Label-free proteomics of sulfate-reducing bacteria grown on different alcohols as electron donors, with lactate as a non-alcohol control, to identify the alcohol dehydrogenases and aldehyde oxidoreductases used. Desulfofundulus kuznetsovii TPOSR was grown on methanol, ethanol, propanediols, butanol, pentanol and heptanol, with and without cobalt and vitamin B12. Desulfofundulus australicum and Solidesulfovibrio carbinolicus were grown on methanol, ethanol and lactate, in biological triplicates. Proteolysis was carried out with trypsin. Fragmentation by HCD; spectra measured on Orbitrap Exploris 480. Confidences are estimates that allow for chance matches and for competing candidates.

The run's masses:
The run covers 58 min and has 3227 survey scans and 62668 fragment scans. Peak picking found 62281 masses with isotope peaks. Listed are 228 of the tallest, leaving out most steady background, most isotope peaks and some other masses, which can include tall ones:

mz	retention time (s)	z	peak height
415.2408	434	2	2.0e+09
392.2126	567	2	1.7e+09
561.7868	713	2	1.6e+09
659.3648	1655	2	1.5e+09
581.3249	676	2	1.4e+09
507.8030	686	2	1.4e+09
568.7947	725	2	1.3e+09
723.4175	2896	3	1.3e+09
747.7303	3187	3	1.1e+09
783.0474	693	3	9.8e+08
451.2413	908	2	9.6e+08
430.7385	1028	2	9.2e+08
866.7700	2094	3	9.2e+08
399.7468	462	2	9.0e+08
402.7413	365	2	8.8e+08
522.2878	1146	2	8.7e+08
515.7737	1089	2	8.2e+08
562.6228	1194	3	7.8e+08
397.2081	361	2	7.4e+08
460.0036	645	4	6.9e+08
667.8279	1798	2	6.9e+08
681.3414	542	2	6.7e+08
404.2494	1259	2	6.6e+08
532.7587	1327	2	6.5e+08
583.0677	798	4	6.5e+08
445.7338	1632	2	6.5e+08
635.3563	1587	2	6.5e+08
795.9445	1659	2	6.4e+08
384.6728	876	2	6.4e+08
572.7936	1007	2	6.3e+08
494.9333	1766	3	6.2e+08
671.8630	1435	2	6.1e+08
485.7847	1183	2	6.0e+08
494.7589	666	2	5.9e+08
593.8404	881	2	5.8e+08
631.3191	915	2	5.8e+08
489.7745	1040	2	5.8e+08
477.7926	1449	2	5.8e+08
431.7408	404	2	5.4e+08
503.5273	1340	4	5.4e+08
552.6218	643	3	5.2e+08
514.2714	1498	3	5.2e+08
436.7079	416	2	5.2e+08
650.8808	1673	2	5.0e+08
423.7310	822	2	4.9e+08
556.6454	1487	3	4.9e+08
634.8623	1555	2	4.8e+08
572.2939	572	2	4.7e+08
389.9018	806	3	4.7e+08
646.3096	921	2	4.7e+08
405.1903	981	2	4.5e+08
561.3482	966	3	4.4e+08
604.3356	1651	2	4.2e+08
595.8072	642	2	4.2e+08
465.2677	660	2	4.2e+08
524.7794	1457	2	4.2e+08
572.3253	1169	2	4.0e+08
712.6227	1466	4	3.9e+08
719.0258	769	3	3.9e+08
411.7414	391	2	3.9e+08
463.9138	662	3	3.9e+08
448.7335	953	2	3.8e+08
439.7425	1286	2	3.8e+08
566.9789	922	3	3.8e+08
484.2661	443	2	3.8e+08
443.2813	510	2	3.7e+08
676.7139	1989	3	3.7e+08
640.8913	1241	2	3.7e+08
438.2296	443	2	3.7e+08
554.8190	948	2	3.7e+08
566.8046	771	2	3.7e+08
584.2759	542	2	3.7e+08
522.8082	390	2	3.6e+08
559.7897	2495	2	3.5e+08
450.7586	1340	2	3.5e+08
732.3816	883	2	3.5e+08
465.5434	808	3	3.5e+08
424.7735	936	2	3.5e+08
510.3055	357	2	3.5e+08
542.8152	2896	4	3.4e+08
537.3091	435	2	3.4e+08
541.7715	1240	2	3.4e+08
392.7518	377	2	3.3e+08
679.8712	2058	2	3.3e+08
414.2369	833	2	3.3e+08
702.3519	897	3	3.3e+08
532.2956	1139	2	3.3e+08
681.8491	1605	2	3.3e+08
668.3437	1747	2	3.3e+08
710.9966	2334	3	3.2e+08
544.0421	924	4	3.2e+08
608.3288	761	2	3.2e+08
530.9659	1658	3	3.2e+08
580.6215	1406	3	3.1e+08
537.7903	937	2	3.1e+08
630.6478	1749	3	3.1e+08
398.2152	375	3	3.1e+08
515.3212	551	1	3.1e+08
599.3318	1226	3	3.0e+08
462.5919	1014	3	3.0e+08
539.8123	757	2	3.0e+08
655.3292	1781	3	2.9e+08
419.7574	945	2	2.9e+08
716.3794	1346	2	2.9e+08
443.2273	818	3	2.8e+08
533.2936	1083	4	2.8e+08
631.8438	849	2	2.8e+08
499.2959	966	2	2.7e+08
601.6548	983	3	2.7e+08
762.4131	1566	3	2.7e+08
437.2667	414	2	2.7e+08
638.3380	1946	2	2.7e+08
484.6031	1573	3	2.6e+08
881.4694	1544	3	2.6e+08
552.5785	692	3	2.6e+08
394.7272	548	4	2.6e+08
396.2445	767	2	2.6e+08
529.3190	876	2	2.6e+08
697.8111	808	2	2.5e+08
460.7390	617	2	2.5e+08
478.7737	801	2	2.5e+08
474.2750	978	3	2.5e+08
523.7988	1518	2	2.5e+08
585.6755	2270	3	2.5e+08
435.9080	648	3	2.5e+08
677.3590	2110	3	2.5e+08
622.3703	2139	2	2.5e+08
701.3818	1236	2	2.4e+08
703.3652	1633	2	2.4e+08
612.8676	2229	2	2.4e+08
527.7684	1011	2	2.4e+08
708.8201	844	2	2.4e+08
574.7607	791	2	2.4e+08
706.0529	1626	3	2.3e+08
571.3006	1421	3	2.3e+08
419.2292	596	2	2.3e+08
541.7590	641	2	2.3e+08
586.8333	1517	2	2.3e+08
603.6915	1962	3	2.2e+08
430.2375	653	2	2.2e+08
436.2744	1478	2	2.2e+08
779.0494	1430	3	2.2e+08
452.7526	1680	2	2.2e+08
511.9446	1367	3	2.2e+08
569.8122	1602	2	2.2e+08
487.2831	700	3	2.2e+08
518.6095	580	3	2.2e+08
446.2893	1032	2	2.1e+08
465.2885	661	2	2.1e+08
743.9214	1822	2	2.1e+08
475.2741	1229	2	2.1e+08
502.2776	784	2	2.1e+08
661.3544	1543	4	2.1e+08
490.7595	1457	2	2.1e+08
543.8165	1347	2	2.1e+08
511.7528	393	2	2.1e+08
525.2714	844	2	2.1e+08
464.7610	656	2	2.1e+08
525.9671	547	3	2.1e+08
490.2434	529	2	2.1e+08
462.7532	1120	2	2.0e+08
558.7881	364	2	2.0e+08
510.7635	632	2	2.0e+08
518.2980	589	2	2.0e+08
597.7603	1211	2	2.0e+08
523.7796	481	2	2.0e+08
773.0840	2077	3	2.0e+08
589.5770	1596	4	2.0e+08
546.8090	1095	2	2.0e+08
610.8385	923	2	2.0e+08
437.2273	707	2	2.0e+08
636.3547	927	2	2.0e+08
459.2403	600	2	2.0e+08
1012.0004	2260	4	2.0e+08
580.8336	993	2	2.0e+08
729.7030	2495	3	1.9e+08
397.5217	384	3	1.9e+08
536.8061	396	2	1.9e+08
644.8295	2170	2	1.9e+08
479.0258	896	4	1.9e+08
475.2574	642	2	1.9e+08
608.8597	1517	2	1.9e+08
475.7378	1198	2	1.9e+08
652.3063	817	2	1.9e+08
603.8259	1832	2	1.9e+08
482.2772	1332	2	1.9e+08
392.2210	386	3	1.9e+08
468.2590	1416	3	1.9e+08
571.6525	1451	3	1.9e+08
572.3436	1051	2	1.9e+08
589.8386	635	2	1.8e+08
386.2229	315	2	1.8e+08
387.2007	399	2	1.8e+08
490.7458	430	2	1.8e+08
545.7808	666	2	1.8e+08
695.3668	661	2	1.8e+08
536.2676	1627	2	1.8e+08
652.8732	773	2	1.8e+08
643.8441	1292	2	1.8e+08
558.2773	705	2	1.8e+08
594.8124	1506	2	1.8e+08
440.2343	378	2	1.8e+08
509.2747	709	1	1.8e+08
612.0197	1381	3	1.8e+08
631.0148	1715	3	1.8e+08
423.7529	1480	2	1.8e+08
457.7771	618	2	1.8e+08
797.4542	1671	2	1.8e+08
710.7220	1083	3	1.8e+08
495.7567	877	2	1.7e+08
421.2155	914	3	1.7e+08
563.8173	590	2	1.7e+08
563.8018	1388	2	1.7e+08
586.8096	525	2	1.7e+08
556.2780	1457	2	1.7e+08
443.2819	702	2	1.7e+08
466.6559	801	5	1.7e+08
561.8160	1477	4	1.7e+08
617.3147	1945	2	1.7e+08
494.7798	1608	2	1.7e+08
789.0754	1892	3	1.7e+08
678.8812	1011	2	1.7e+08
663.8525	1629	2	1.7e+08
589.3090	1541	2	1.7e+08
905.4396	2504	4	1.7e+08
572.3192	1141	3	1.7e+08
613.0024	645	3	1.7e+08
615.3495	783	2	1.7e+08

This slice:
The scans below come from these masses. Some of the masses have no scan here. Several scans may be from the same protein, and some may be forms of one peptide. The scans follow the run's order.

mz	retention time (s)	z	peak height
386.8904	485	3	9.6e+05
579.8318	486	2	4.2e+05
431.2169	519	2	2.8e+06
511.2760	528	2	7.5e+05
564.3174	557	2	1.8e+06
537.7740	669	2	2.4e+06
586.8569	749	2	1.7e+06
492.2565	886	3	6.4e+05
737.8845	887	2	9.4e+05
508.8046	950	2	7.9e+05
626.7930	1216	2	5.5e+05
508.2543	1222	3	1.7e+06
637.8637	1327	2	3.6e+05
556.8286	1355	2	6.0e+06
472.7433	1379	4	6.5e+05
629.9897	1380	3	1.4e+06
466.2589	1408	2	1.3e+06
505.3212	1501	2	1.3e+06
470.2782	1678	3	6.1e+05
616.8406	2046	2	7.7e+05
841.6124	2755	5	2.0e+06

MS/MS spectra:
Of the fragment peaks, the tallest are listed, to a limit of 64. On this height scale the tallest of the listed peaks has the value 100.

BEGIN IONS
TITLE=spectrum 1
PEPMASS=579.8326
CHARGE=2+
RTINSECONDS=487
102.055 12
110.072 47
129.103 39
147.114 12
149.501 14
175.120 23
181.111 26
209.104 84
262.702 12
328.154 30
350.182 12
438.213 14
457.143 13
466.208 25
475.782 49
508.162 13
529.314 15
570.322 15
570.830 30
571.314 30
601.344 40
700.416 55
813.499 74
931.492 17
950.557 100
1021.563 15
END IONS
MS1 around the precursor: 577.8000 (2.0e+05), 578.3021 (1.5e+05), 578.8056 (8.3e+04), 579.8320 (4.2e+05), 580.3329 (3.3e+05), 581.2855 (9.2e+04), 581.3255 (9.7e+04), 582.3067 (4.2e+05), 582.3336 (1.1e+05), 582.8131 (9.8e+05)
What each peak is: [(950.56, "y8"), (209.10, "b2"), (813.50, "y7"), (700.42, "y6"), (475.78, "y8 2+"), (110.07, "immonium H"), (601.34, "y5"), (570.83, "precursor-H2O 2+"), (571.31, "precursor-NH3 2+"), (328.15, "b3-H2O"), (181.11, "a2"), (175.12, "y1")]
Assignment: HAHLVANIQR
Match probability: 0.99
Source protein: Bifunctional cobalt-precorrin-7 (C(5))-methyltransferase/cobalt-precorrin-6B (C(15))-methyltransferase (C3Y92_15110, A0A4P6HN48, Solidesulfovibrio carbinolicus)

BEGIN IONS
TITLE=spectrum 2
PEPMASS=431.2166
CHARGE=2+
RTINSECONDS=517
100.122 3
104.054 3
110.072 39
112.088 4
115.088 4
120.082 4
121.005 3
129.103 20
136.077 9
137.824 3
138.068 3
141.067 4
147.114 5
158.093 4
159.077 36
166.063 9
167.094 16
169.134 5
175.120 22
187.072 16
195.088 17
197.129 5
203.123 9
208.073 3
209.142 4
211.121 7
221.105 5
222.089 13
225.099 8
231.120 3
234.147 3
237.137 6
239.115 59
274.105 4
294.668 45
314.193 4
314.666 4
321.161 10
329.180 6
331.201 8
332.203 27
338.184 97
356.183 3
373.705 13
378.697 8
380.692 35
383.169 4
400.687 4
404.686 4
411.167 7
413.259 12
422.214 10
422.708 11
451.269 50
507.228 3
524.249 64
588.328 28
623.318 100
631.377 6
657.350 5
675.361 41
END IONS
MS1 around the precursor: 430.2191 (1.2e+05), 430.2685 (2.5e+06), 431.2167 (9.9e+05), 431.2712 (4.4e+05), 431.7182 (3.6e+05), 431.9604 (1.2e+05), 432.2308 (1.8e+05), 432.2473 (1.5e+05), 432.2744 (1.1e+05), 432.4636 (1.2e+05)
What each peak is: [(338.18, "y2"), (524.25, "b5"), (451.27, "y3"), (294.67, "y4 2+"), (675.36, "y5"), (110.07, "immonium H"), (159.08, "a2"), (588.33, "y4"), (175.12, "y1"), (187.07, "b2"), (373.71, "y6 2+"), (422.21, "precursor-H2O 2+"), (321.16, "y2-NH3"), (136.08, "immonium Y"), (225.10, "int(SH)"), (411.17, "b4"), (329.18, "y5-H2O 2+"), (657.35, "y5-H2O"), (383.17, "a4"), (158.09, "y1-NH3"), (112.09, "immonium R-NH3"), (274.11, "b3")]
Assignment: DASHLYR
Match probability: 0.99
Source protein: GTP pyrophosphokinase (C3Y92_03995, A0A4P6HI20, Solidesulfovibrio carbinolicus)

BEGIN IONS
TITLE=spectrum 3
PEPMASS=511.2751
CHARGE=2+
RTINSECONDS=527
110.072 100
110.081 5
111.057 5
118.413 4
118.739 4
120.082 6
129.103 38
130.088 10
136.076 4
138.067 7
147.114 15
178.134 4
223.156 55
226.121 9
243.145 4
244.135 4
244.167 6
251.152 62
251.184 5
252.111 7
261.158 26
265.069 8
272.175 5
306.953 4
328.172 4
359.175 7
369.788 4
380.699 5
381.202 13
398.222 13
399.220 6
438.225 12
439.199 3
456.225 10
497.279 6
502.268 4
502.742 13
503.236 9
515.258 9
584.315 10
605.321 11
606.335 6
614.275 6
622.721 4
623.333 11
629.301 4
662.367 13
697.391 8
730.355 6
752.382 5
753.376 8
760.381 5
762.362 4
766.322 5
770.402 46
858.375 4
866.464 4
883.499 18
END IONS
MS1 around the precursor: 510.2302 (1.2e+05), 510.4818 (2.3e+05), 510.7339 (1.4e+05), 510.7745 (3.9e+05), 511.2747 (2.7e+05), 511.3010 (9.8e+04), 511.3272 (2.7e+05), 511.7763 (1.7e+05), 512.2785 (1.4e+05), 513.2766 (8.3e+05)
What each peak is: [(110.07, "immonium H"), (251.15, "b2"), (223.16, "a2"), (770.40, "y6"), (129.10, "y1-H2O"), (261.16, "y2"), (883.50, "y7"), (147.11, "y1"), (398.22, "y3"), (381.20, "b6 2+ 13C"), (605.32, "b5-H2O"), (623.33, "b5"), (130.09, "y1-NH3"), (584.32, "y5"), (753.38, "y6-NH3"), (252.11, "int(HN)"), (497.28, "y4"), (380.70, "b6 2+"), (760.38, "b6"), (752.38, "y6-H2O"), (502.27, "precursor-NH3 2+"), (244.14, "y2-NH3"), (866.46, "y7-NH3"), (243.15, "y2-H2O")]
Assignment: HLWSVHNK with an M+1 precursor
Match probability: 0.99
Source protein: GTP pyrophosphokinase (C3Y92_03995, A0A4P6HI20, Solidesulfovibrio carbinolicus)

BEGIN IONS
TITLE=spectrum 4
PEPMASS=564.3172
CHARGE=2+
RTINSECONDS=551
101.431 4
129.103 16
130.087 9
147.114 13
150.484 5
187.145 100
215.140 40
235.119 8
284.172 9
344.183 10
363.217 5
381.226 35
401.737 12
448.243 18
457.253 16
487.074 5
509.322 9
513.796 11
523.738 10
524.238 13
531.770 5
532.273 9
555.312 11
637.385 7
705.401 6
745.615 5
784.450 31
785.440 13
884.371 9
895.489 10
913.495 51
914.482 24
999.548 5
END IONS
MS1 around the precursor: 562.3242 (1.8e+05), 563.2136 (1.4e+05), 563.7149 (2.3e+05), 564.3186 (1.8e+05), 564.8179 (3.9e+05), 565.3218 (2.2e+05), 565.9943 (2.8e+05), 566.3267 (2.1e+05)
What each peak is: [(187.15, "a2"), (913.50, "y7"), (215.14, "b2"), (381.23, "y3"), (784.45, "y6"), (448.24, "y7-H2O 2+"), (129.10, "y1-H2O"), (457.25, "y7 2+"), (147.11, "y1"), (513.80, "y8 2+"), (555.31, "precursor-H2O 2+"), (344.18, "b3"), (895.49, "y7-H2O"), (130.09, "y1-NH3"), (509.32, "y4"), (284.17, "y2"), (235.12, "int(PH)"), (637.39, "y5"), (363.22, "y3-H2O")]
Assignment: TLEFQKPHK
Match probability: 0.99
Source protein: GTP pyrophosphokinase (C3Y92_03995, A0A4P6HI20, Solidesulfovibrio carbinolicus)

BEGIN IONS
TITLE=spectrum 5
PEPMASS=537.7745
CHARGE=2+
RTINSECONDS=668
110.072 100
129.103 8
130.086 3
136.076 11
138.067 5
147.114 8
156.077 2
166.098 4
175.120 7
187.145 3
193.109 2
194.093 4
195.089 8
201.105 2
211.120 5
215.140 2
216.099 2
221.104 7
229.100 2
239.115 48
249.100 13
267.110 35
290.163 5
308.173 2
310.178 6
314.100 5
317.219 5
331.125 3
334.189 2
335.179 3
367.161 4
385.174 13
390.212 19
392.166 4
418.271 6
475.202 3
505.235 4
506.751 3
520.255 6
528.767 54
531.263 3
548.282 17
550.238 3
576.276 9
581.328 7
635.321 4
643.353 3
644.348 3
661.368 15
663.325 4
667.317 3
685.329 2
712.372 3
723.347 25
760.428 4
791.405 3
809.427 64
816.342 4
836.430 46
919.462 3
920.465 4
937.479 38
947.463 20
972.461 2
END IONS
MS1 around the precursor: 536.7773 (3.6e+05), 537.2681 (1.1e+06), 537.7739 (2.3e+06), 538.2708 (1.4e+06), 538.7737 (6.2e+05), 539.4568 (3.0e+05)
What each peak is: [(110.07, "immonium H"), (528.77, "precursor-H2O 2+"), (239.12, "b2"), (836.43, "y7"), (937.48, "y8"), (723.35, "y6"), (390.21, "y3"), (576.28, "y5"), (175.12, "y1"), (221.10, "b2-H2O"), (211.12, "a2"), (505.24, "y4"), (919.46, "y8-H2O"), (331.13, "int(DQS)"), (667.32, "b6-H2O"), (187.15, "int(TL-CO)"), (334.19, "b3-H2O"), (216.10, "int(QS)"), (215.14, "int(TL)"), (685.33, "b6")]
Assignment: HTLFADQSR
Match probability: 0.99
Source protein: Uncharacterized protein (C3Y92_06795, A0A4P6I5S5, Solidesulfovibrio carbinolicus)

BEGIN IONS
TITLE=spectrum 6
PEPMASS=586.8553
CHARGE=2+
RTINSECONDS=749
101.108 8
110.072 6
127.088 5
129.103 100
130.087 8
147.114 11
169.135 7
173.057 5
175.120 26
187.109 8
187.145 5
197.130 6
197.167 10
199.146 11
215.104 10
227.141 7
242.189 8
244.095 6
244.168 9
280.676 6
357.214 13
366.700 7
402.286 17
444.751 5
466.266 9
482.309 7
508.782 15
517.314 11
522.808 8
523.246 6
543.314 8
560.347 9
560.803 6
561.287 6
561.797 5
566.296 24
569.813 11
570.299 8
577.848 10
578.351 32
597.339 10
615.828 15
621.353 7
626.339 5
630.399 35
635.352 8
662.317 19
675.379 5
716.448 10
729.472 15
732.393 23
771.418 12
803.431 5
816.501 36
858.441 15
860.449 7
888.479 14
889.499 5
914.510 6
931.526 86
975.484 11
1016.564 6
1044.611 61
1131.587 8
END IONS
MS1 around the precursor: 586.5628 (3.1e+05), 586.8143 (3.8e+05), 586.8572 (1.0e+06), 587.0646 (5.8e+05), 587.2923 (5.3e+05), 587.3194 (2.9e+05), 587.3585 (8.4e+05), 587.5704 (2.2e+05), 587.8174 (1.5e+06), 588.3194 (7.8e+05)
What each peak is: [(931.53, "y8"), (1044.61, "y9"), (816.50, "y7"), (630.40, "y5"), (578.35, "precursor-NH3 2+"), (175.12, "y1"), (402.29, "y3"), (729.47, "y6"), (357.21, "b3"), (771.42, "b7"), (517.31, "y4"), (215.10, "int(DV)"), (577.85, "precursor-H2O 2+"), (466.27, "y8 2+"), (187.11, "int(SV)"), (242.19, "b2"), (101.11, "a1"), (543.31, "b5"), (522.81, "y9 2+"), (914.51, "y8-NH3")]
Assignment: KLDSVIDVKR
Match probability: 0.99
Source protein: GTP pyrophosphokinase (C3Y92_03995, A0A4P6HI20, Solidesulfovibrio carbinolicus)

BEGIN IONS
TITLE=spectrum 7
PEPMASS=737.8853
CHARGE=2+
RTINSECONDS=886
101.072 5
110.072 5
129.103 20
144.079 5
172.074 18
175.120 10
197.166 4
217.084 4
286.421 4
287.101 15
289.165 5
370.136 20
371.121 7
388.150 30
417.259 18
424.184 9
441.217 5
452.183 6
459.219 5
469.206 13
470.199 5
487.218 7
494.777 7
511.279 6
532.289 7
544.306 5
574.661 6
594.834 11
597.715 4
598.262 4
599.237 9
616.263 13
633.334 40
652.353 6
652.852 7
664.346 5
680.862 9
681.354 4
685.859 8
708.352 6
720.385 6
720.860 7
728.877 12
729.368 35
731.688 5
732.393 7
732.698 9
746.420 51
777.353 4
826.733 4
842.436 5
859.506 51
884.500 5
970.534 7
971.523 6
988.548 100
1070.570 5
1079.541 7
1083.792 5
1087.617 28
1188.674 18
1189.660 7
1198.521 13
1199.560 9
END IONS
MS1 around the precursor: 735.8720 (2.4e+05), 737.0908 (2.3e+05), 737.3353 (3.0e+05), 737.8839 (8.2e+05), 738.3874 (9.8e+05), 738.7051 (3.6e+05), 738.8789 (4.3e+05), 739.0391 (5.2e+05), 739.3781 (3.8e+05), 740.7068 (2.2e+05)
What each peak is: [(988.55, "y8"), (746.42, "y6"), (859.51, "y7"), (633.33, "y5"), (729.37, "precursor-NH3 2+"), (388.15, "b4"), (1087.62, "y9"), (370.14, "b4-H2O"), (172.07, "b2"), (1188.67, "y10"), (417.26, "y3"), (287.10, "b3"), (469.21, "b5-H2O"), (616.26, "b6"), (728.88, "precursor-H2O 2+"), (594.83, "y10 2+"), (175.12, "y1"), (680.86, "y12 2+"), (599.24, "b6-NH3"), (371.12, "b4-NH3"), (487.22, "b5"), (532.29, "y4"), (970.53, "y8-H2O"), (494.78, "y8 2+"), (652.85, "y11 2+ 13C"), (652.35, "y11 2+"), (971.52, "y8-NH3"), (144.08, "a2"), (289.17, "y2"), (842.44, "b8"), (544.31, "y9 2+"), (217.08, "int(DT)")]
Assignment: NGDTVEIITDKNR
Match probability: 0.99
Source protein: GTP pyrophosphokinase (C3Y92_03995, A0A4P6HI20, Solidesulfovibrio carbinolicus)

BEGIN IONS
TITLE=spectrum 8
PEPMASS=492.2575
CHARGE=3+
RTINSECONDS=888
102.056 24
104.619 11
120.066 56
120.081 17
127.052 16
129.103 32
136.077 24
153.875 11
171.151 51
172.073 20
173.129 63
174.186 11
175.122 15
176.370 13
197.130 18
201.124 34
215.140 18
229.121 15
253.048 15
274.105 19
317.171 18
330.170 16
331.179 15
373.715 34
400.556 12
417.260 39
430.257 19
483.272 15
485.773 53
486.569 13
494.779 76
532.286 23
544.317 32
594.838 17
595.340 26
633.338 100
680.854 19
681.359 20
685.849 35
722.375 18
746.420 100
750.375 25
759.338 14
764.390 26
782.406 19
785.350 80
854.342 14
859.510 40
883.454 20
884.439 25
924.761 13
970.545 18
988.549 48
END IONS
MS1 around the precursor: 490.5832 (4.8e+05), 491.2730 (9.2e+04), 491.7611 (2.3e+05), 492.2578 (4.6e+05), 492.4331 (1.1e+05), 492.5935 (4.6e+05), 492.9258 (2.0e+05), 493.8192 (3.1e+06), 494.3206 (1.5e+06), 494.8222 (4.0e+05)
Same neutral mass as scan 7, at another charge and at about the same time. The peaks in common include scan 7's y4, y5, y6, y7, y8, y8 2+, y9 2+ and y10 2+.
What each peak is: [(633.34, "y5"), (746.42, "y6"), (494.78, "y8 2+"), (173.13, "int(TV-CO)"), (485.77, "y8-H2O 2+"), (988.55, "y8"), (859.51, "y7"), (417.26, "y3"), (373.72, "y6 2+"), (201.12, "int(TV)"), (544.32, "y9 2+"), (102.06, "immonium E"), (532.29, "y4"), (172.07, "b2"), (430.26, "y7 2+"), (274.11, "int(GDT)"), (197.13, "int(IT-H2O)"), (215.14, "int(IT)"), (317.17, "y5 2+"), (970.55, "y8-H2O"), (594.84, "y10 2+"), (330.17, "int(TVE)"), (175.12, "y1"), (229.12, "int(VE)")]
Assignment: NGDTVEIITDKNR
Match probability: 0.99
Source protein: GTP pyrophosphokinase (C3Y92_03995, A0A4P6HI20, Solidesulfovibrio carbinolicus)

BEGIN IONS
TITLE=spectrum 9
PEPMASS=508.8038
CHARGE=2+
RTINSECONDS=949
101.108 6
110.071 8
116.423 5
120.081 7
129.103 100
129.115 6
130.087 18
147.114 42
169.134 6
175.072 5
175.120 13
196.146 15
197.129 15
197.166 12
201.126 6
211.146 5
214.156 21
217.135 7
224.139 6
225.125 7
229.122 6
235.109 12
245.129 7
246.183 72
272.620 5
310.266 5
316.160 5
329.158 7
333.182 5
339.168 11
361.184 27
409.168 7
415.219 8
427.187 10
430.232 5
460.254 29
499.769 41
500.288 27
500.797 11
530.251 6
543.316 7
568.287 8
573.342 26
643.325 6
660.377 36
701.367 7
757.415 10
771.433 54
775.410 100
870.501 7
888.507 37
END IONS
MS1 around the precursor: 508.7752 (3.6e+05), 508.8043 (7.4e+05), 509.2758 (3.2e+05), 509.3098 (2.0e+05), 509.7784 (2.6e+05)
Relative to scan 6, the neutral mass is about 156.10 Da lighter. Shared peaks include that scan's b5 and b7. Shifted by that mass: that scan's y3 to 246.18 (y2 here), y9 to 888.51 (y8 here).
What each peak is: [(129.10, "y1-H2O"), (246.18, "y2"), (771.43, "b7"), (147.11, "y1"), (888.51, "y8"), (500.29, "precursor-NH3 2+"), (130.09, "y1-NH3"), (757.42, "y7-H2O"), (415.22, "int(LDSV)"), (870.50, "b8"), (543.32, "b5"), (201.13, "int(LD-CO)"), (101.11, "a1"), (229.12, "int(LD)")]
Assignment: KLDSVIDVK
Match probability: 0.98
Source protein: GTP pyrophosphokinase (C3Y92_03995, A0A4P6HI20, Solidesulfovibrio carbinolicus)

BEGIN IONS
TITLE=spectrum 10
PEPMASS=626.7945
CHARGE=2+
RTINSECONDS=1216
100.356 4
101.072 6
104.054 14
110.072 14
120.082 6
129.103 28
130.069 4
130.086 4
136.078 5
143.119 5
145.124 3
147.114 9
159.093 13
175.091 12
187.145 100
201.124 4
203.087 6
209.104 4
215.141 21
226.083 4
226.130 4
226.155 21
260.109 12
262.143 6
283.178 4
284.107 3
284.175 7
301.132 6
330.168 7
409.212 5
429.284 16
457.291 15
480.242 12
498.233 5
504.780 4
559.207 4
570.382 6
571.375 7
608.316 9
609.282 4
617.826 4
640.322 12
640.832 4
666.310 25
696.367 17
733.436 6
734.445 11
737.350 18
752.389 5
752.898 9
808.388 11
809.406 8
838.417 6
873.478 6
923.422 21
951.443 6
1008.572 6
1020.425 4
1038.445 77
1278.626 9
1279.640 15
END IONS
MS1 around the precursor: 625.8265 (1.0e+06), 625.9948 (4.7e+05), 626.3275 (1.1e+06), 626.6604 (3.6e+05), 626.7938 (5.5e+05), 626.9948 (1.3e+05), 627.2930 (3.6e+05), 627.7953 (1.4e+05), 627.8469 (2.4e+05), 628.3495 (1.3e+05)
What each peak is: [(187.15, "a2"), (1038.45, "y10"), (129.10, "y1-H2O"), (666.31, "y6"), (215.14, "b2"), (923.42, "y9"), (737.35, "y7"), (480.24, "y4"), (808.39, "y8"), (147.11, "y1"), (330.17, "b3"), (262.14, "y2"), (120.08, "immonium F"), (498.23, "b5-H2O"), (409.21, "y3"), (609.28, "y5"), (1020.43, "y10-H2O"), (130.09, "y1-NH3")]
Assignment: TLDDAAGEAFDK
Match probability: 0.99
Source protein: tRNA N6-adenosine threonylcarbamoyltransferase (tsaD, A0A4P6I1F3, Solidesulfovibrio carbinolicus)

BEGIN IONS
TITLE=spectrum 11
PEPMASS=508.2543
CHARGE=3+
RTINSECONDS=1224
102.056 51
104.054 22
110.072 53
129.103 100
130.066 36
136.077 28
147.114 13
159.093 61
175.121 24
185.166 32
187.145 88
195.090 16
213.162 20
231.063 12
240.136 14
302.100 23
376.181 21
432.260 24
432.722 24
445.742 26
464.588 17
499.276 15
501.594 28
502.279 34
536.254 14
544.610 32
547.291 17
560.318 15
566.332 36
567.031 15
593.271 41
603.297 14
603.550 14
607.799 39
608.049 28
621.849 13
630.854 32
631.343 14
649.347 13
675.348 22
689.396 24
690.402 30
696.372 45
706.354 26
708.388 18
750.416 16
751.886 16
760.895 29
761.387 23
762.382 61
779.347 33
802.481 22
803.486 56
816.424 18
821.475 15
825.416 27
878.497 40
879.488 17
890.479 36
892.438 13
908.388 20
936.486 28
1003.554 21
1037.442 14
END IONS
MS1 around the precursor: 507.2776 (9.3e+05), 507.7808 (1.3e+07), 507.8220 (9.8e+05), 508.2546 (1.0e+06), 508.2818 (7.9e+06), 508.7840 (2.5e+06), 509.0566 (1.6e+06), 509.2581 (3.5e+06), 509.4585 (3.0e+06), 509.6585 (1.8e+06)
Relative to scan 10, this peptide measures about 270.17 Da heavier. Shared peaks include scan 10's y1. Shifted by that mass: scan 10's y4 to 750.42 (y7 here), y6 to 936.49 (y9 here).
What each peak is: [(129.10, "y1-H2O"), (187.15, "a2"), (102.06, "immonium E"), (936.49, "y9"), (750.42, "y7"), (147.11, "y1")]
Assignment: TLDDAAGEAFDKAAK
Match probability: 0.60
Source protein: tRNA N6-adenosine threonylcarbamoyltransferase (tsaD, A0A4P6I1F3, Solidesulfovibrio carbinolicus), if the peptide is right

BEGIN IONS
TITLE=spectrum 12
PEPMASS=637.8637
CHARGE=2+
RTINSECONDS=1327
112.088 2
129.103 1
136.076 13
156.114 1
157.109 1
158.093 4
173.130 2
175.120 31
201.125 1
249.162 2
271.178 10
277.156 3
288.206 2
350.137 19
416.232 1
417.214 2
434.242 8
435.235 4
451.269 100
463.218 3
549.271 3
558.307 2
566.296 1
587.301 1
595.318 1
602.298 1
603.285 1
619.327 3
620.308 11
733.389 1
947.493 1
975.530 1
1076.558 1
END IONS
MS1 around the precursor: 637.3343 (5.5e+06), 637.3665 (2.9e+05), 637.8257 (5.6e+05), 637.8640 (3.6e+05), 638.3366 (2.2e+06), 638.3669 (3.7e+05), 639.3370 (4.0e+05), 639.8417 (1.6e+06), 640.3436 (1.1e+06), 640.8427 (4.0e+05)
What each peak is: [(435.24, "b8-NH3 2+"), (173.13, "a2"), (112.09, "immonium R-NH3"), (129.10, "y1-H2O"), (201.13, "b2"), (975.53, "y8")]
Assignment: SIVLGREMLEK
Match probability: 0.60
Source protein: GTP pyrophosphokinase (C3Y92_03995, A0A4P6HI20, Solidesulfovibrio carbinolicus), if the peptide is right

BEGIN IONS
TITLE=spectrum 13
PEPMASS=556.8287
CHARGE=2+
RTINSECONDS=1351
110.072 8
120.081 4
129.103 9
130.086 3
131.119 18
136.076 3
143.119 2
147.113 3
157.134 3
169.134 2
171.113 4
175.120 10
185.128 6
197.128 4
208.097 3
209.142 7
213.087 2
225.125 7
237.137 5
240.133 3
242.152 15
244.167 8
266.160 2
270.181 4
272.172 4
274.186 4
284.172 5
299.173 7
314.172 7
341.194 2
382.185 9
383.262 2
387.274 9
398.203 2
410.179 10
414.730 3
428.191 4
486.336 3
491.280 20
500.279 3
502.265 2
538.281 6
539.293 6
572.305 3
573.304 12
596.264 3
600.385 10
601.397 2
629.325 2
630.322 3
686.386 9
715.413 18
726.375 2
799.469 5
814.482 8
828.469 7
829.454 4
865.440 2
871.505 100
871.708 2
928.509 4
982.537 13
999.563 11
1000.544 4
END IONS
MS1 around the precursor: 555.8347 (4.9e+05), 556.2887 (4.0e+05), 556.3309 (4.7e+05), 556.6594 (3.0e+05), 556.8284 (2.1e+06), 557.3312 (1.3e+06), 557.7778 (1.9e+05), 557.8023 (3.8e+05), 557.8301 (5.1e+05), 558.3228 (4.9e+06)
What each peak is: [(871.51, "y8"), (491.28, "y9-H2O 2+"), (715.41, "y6"), (242.15, "b2"), (982.54, "y9-NH3"), (999.56, "y9"), (600.39, "y5"), (175.12, "y1"), (387.27, "y3"), (814.48, "y7"), (225.13, "b2-NH3"), (299.17, "b3"), (274.19, "y2"), (486.34, "y4"), (500.28, "y9 2+"), (726.38, "b7")]
Assignment: IQGVDNVLVR
Match probability: 0.99
Source protein: GTP pyrophosphokinase (C3Y92_03995, A0A4P6HI20, Solidesulfovibrio carbinolicus)

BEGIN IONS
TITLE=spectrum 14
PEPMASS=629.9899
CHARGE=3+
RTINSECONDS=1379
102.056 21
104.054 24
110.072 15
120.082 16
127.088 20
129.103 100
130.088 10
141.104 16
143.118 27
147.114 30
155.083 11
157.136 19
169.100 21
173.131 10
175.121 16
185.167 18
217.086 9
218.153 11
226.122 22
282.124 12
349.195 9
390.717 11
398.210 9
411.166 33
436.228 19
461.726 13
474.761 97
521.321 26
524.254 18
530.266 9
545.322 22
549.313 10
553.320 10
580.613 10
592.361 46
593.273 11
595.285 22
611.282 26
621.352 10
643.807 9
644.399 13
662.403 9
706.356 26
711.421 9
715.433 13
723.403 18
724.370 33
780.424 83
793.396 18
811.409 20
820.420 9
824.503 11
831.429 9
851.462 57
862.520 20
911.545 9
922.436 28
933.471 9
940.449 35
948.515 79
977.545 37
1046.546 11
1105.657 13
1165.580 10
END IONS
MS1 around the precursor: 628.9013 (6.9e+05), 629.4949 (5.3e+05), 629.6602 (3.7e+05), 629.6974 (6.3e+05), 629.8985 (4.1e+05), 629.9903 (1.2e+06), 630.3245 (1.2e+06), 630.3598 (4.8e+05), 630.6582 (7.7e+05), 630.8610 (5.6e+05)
What each peak is: [(129.10, "y1-H2O"), (474.76, "y9 2+"), (780.42, "y7"), (948.52, "y9"), (851.46, "y8"), (592.36, "y5"), (940.45, "b9"), (724.37, "b7"), (411.17, "b4"), (147.11, "y1"), (922.44, "b9-H2O"), (611.28, "b6"), (706.36, "b7-H2O"), (521.32, "y4"), (104.05, "immonium M"), (226.12, "int(PAG)"), (169.10, "int(PA)"), (102.06, "immonium E"), (811.41, "b8"), (723.40, "y6"), (793.40, "b8-H2O"), (524.25, "b5"), (120.08, "immonium F"), (141.10, "int(PA-CO)"), (110.07, "immonium H"), (461.73, "b9-H2O 2+"), (282.12, "b3"), (593.27, "b6-H2O"), (390.72, "y7 2+"), (130.09, "y1-NH3"), (217.09, "int(SE)")]
Assignment: GSHELSLSEPAGMAAFRK
Match probability: 0.99
Source protein: Uncharacterized protein (C3Y92_06795, A0A4P6I5S5, Solidesulfovibrio carbinolicus)
Apparently also in the isolation window: GPKDSLLISMAK (2+, m/z 630.36): b2 155.08, y2 218.15, y3 349.20, b4 398.21, y4 436.23, y5 549.31, y9 977.55

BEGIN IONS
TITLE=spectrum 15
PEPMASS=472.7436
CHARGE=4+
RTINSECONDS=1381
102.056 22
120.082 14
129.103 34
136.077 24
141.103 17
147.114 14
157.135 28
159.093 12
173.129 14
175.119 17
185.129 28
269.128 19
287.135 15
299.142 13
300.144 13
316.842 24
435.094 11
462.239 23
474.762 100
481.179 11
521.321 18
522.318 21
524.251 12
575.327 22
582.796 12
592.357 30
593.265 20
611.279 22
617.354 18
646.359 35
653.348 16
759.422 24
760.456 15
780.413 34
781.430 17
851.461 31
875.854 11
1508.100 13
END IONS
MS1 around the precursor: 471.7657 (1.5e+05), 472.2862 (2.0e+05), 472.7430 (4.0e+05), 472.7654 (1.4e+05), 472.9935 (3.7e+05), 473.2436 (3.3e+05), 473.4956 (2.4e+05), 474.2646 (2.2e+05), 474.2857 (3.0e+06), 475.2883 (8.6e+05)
The same neutral mass as scan 14, in a different charge state and at about the same time. Recurring here: scan 14's b5, b6, y1, y4, y5, y7, y8 and y9 2+.
What each peak is: [(474.76, "y9 2+"), (780.41, "y7"), (129.10, "y1-H2O"), (851.46, "y8"), (592.36, "y5"), (316.84, "y9 3+"), (102.06, "immonium E"), (611.28, "b6"), (575.33, "y5-NH3"), (593.27, "b6-H2O"), (521.32, "y4"), (120.08, "immonium F"), (147.11, "y1"), (524.25, "b5"), (582.80, "y11 2+")]
Assignment: GSHELSLSEPAGMAAFRK
Match probability: 0.99
Source protein: Uncharacterized protein (C3Y92_06795, A0A4P6I5S5, Solidesulfovibrio carbinolicus)

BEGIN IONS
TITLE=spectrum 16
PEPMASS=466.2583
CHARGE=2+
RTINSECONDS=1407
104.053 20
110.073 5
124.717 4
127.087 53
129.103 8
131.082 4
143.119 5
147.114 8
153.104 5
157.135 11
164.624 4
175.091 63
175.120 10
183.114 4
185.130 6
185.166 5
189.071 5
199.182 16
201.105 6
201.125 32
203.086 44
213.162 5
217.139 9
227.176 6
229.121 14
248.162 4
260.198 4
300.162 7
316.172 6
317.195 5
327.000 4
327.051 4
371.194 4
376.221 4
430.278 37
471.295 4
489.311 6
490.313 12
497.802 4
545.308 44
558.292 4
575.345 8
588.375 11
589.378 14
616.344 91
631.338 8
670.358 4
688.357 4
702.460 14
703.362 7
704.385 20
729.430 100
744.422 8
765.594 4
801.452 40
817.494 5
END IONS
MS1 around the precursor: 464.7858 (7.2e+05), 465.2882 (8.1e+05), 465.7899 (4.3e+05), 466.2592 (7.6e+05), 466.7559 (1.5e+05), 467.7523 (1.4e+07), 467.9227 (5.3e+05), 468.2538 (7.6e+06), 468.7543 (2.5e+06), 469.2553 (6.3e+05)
What each peak is: [(729.43, "y7"), (616.34, "y6"), (175.09, "a2"), (545.31, "y5"), (203.09, "b2"), (430.28, "y4"), (201.13, "int(DL-CO)"), (104.05, "immonium M"), (229.12, "int(DL)"), (157.14, "int(LA-CO)"), (175.12, "y1"), (300.16, "y6-NH3 2+"), (185.13, "int(LA)"), (316.17, "b3"), (317.20, "y3"), (371.19, "int(ADLA)")]
Assignment: AMLADLAAR
Match probability: 0.99
Source protein: tRNA N6-adenosine threonylcarbamoyltransferase (tsaD, A0A4P6I1F3, Solidesulfovibrio carbinolicus)

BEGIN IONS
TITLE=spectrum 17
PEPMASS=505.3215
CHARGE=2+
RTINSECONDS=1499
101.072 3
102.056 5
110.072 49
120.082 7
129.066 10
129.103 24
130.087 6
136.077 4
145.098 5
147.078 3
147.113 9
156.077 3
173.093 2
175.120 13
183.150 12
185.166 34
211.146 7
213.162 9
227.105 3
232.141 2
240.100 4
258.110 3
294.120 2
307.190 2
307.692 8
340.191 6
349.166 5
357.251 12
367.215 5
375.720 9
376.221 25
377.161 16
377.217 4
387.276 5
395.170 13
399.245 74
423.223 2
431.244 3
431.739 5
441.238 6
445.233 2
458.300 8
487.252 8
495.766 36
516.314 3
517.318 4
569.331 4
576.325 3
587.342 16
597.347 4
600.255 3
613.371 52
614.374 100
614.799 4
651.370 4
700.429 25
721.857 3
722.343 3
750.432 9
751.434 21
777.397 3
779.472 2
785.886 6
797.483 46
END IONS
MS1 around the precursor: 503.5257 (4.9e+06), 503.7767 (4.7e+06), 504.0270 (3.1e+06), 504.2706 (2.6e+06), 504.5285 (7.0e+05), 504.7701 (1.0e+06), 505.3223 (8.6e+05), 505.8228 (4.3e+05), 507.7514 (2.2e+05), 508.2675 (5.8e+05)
What each peak is: [(399.25, "y7 2+"), (797.48, "y7"), (185.17, "a2"), (700.43, "y6"), (129.10, "y1-H2O"), (587.34, "y5"), (357.25, "y3"), (147.11, "y1"), (213.16, "b2"), (458.30, "y4"), (441.24, "int(PLET)"), (340.19, "int(PLE)"), (130.09, "y1-NH3"), (102.06, "immonium E"), (569.33, "y5-H2O"), (779.47, "y7-H2O")]
Assignment: LVPLETPLK
Match probability: 0.99
Source protein: GTP pyrophosphokinase (C3Y92_03995, A0A4P6HI20, Solidesulfovibrio carbinolicus)

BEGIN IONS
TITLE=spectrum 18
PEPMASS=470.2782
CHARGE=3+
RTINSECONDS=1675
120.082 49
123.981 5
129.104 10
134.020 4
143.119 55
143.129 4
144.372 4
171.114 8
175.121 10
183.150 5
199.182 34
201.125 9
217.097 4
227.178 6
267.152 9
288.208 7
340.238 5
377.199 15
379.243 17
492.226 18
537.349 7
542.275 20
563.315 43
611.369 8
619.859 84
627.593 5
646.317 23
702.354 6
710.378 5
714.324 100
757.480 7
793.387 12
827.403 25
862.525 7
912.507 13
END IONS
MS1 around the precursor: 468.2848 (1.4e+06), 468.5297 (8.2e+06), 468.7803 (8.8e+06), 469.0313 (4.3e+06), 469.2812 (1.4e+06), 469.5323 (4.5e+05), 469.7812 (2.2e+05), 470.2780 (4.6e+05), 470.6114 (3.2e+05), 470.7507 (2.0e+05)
What each peak is: [(619.86, "y11 2+"), (143.12, "a2"), (563.32, "y10 2+"), (492.23, "y4"), (377.20, "y3"), (912.51, "y8"), (175.12, "y1"), (171.11, "b2"), (702.35, "y6")]
Assignment: GILGRPLPLDAMR
Match probability: 0.99
Source protein: Uncharacterized protein (C3Y92_06795, A0A4P6I5S5, Solidesulfovibrio carbinolicus)

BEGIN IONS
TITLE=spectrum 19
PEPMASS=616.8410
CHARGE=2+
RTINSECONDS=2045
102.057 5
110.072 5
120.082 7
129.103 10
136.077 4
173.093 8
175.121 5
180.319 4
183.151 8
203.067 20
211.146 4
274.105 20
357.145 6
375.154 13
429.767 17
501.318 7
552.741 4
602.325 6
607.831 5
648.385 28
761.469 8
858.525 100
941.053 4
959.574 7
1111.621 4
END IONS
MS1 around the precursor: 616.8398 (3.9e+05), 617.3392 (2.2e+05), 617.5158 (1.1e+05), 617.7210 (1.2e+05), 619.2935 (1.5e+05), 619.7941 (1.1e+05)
What each peak is: [(858.53, "y8"), (648.39, "y6"), (203.07, "b2"), (274.11, "b3"), (429.77, "y8 2+"), (375.15, "b4"), (183.15, "int(PL-CO)"), (761.47, "y7"), (173.09, "int(AT)"), (501.32, "y5"), (959.57, "y9"), (120.08, "immonium F"), (357.15, "b4-H2O"), (607.83, "precursor-H2O 2+"), (175.12, "y1"), (211.15, "int(PL)")]
Assignment: SDATPLFAALAR
Match probability: 0.99
Source protein: Bifunctional cobalt-precorrin-7 (C(5))-methyltransferase/cobalt-precorrin-6B (C(15))-methyltransferase (C3Y92_15110, A0A4P6HN48, Solidesulfovibrio carbinolicus)

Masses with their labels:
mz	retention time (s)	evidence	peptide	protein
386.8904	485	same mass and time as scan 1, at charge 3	HAHLVANIQR	Bifunctional cobalt-precorrin-7 (C(5))-methyltransferase/cobalt-precorrin-6B (C(15))-methyltransferase (A0A4P6HN48)
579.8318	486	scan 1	HAHLVANIQR	Bifunctional cobalt-precorrin-7 (C(5))-methyltransferase/cobalt-precorrin-6B (C(15))-methyltransferase (A0A4P6HN48)
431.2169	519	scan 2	DASHLYR	GTP pyrophosphokinase (A0A4P6HI20)
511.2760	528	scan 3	HLWSVHNK with an M+1 precursor	GTP pyrophosphokinase (A0A4P6HI20)
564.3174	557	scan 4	TLEFQKPHK	GTP pyrophosphokinase (A0A4P6HI20)
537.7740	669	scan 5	HTLFADQSR	Uncharacterized protein (A0A4P6I5S5)
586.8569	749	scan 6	KLDSVIDVKR	GTP pyrophosphokinase (A0A4P6HI20)
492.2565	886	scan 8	NGDTVEIITDKNR	GTP pyrophosphokinase (A0A4P6HI20)
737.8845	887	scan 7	NGDTVEIITDKNR	GTP pyrophosphokinase (A0A4P6HI20)
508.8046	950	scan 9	KLDSVIDVK	GTP pyrophosphokinase (A0A4P6HI20)
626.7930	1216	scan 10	TLDDAAGEAFDK	tsaD
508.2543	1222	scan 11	TLDDAAGEAFDKAAK (uncertain)	tsaD, if the peptide is right
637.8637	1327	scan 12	SIVLGREMLEK (uncertain)	GTP pyrophosphokinase (A0A4P6HI20), if the peptide is right
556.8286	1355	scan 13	IQGVDNVLVR	GTP pyrophosphokinase (A0A4P6HI20)
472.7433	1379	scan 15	GSHELSLSEPAGMAAFRK	Uncharacterized protein (A0A4P6I5S5)
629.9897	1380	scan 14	GSHELSLSEPAGMAAFRK	Uncharacterized protein (A0A4P6I5S5)
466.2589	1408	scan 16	AMLADLAAR	tsaD
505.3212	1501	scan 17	LVPLETPLK	GTP pyrophosphokinase (A0A4P6HI20)
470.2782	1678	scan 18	GILGRPLPLDAMR	Uncharacterized protein (A0A4P6I5S5)
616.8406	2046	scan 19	SDATPLFAALAR	Bifunctional cobalt-precorrin-7 (C(5))-methyltransferase/cobalt-precorrin-6B (C(15))-methyltransferase (A0A4P6HN48)
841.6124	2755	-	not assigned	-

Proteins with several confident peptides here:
- Scans 1 and 19: 2 peptides of Bifunctional cobalt-precorrin-7 (C(5))-methyltransferase/cobalt-precorrin-6B (C(15))-methyltransferase (C3Y92_15110, A0A4P6HN48, Solidesulfovibrio carbinolicus). These scans cover residues 134-145 and 290-299 of its 412 residues.
- Scans 2, 3, 4, 6, 7, 8, 9, 13 and 17: 8 peptides of GTP pyrophosphokinase (C3Y92_03995, A0A4P6HI20, Solidesulfovibrio carbinolicus). These scans cover residues 146-154, 239-246, 431-452, 582-591, 697-703 and 710-719 of its 740 residues. Scan 12 may belong here too.
- Scans 5, 14, 15 and 18: 3 peptides of Uncharacterized protein (C3Y92_06795, A0A4P6I5S5, Solidesulfovibrio carbinolicus). These scans cover residues 93-101, 120-132 and 248-265 of its 286 residues.
- Scans 10 and 16: 2 peptides of tRNA N6-adenosine threonylcarbamoyltransferase (tsaD, A0A4P6I1F3, Solidesulfovibrio carbinolicus). These scans cover residues 155-166 and 294-302 of its 371 residues. Scan 11 may belong here too.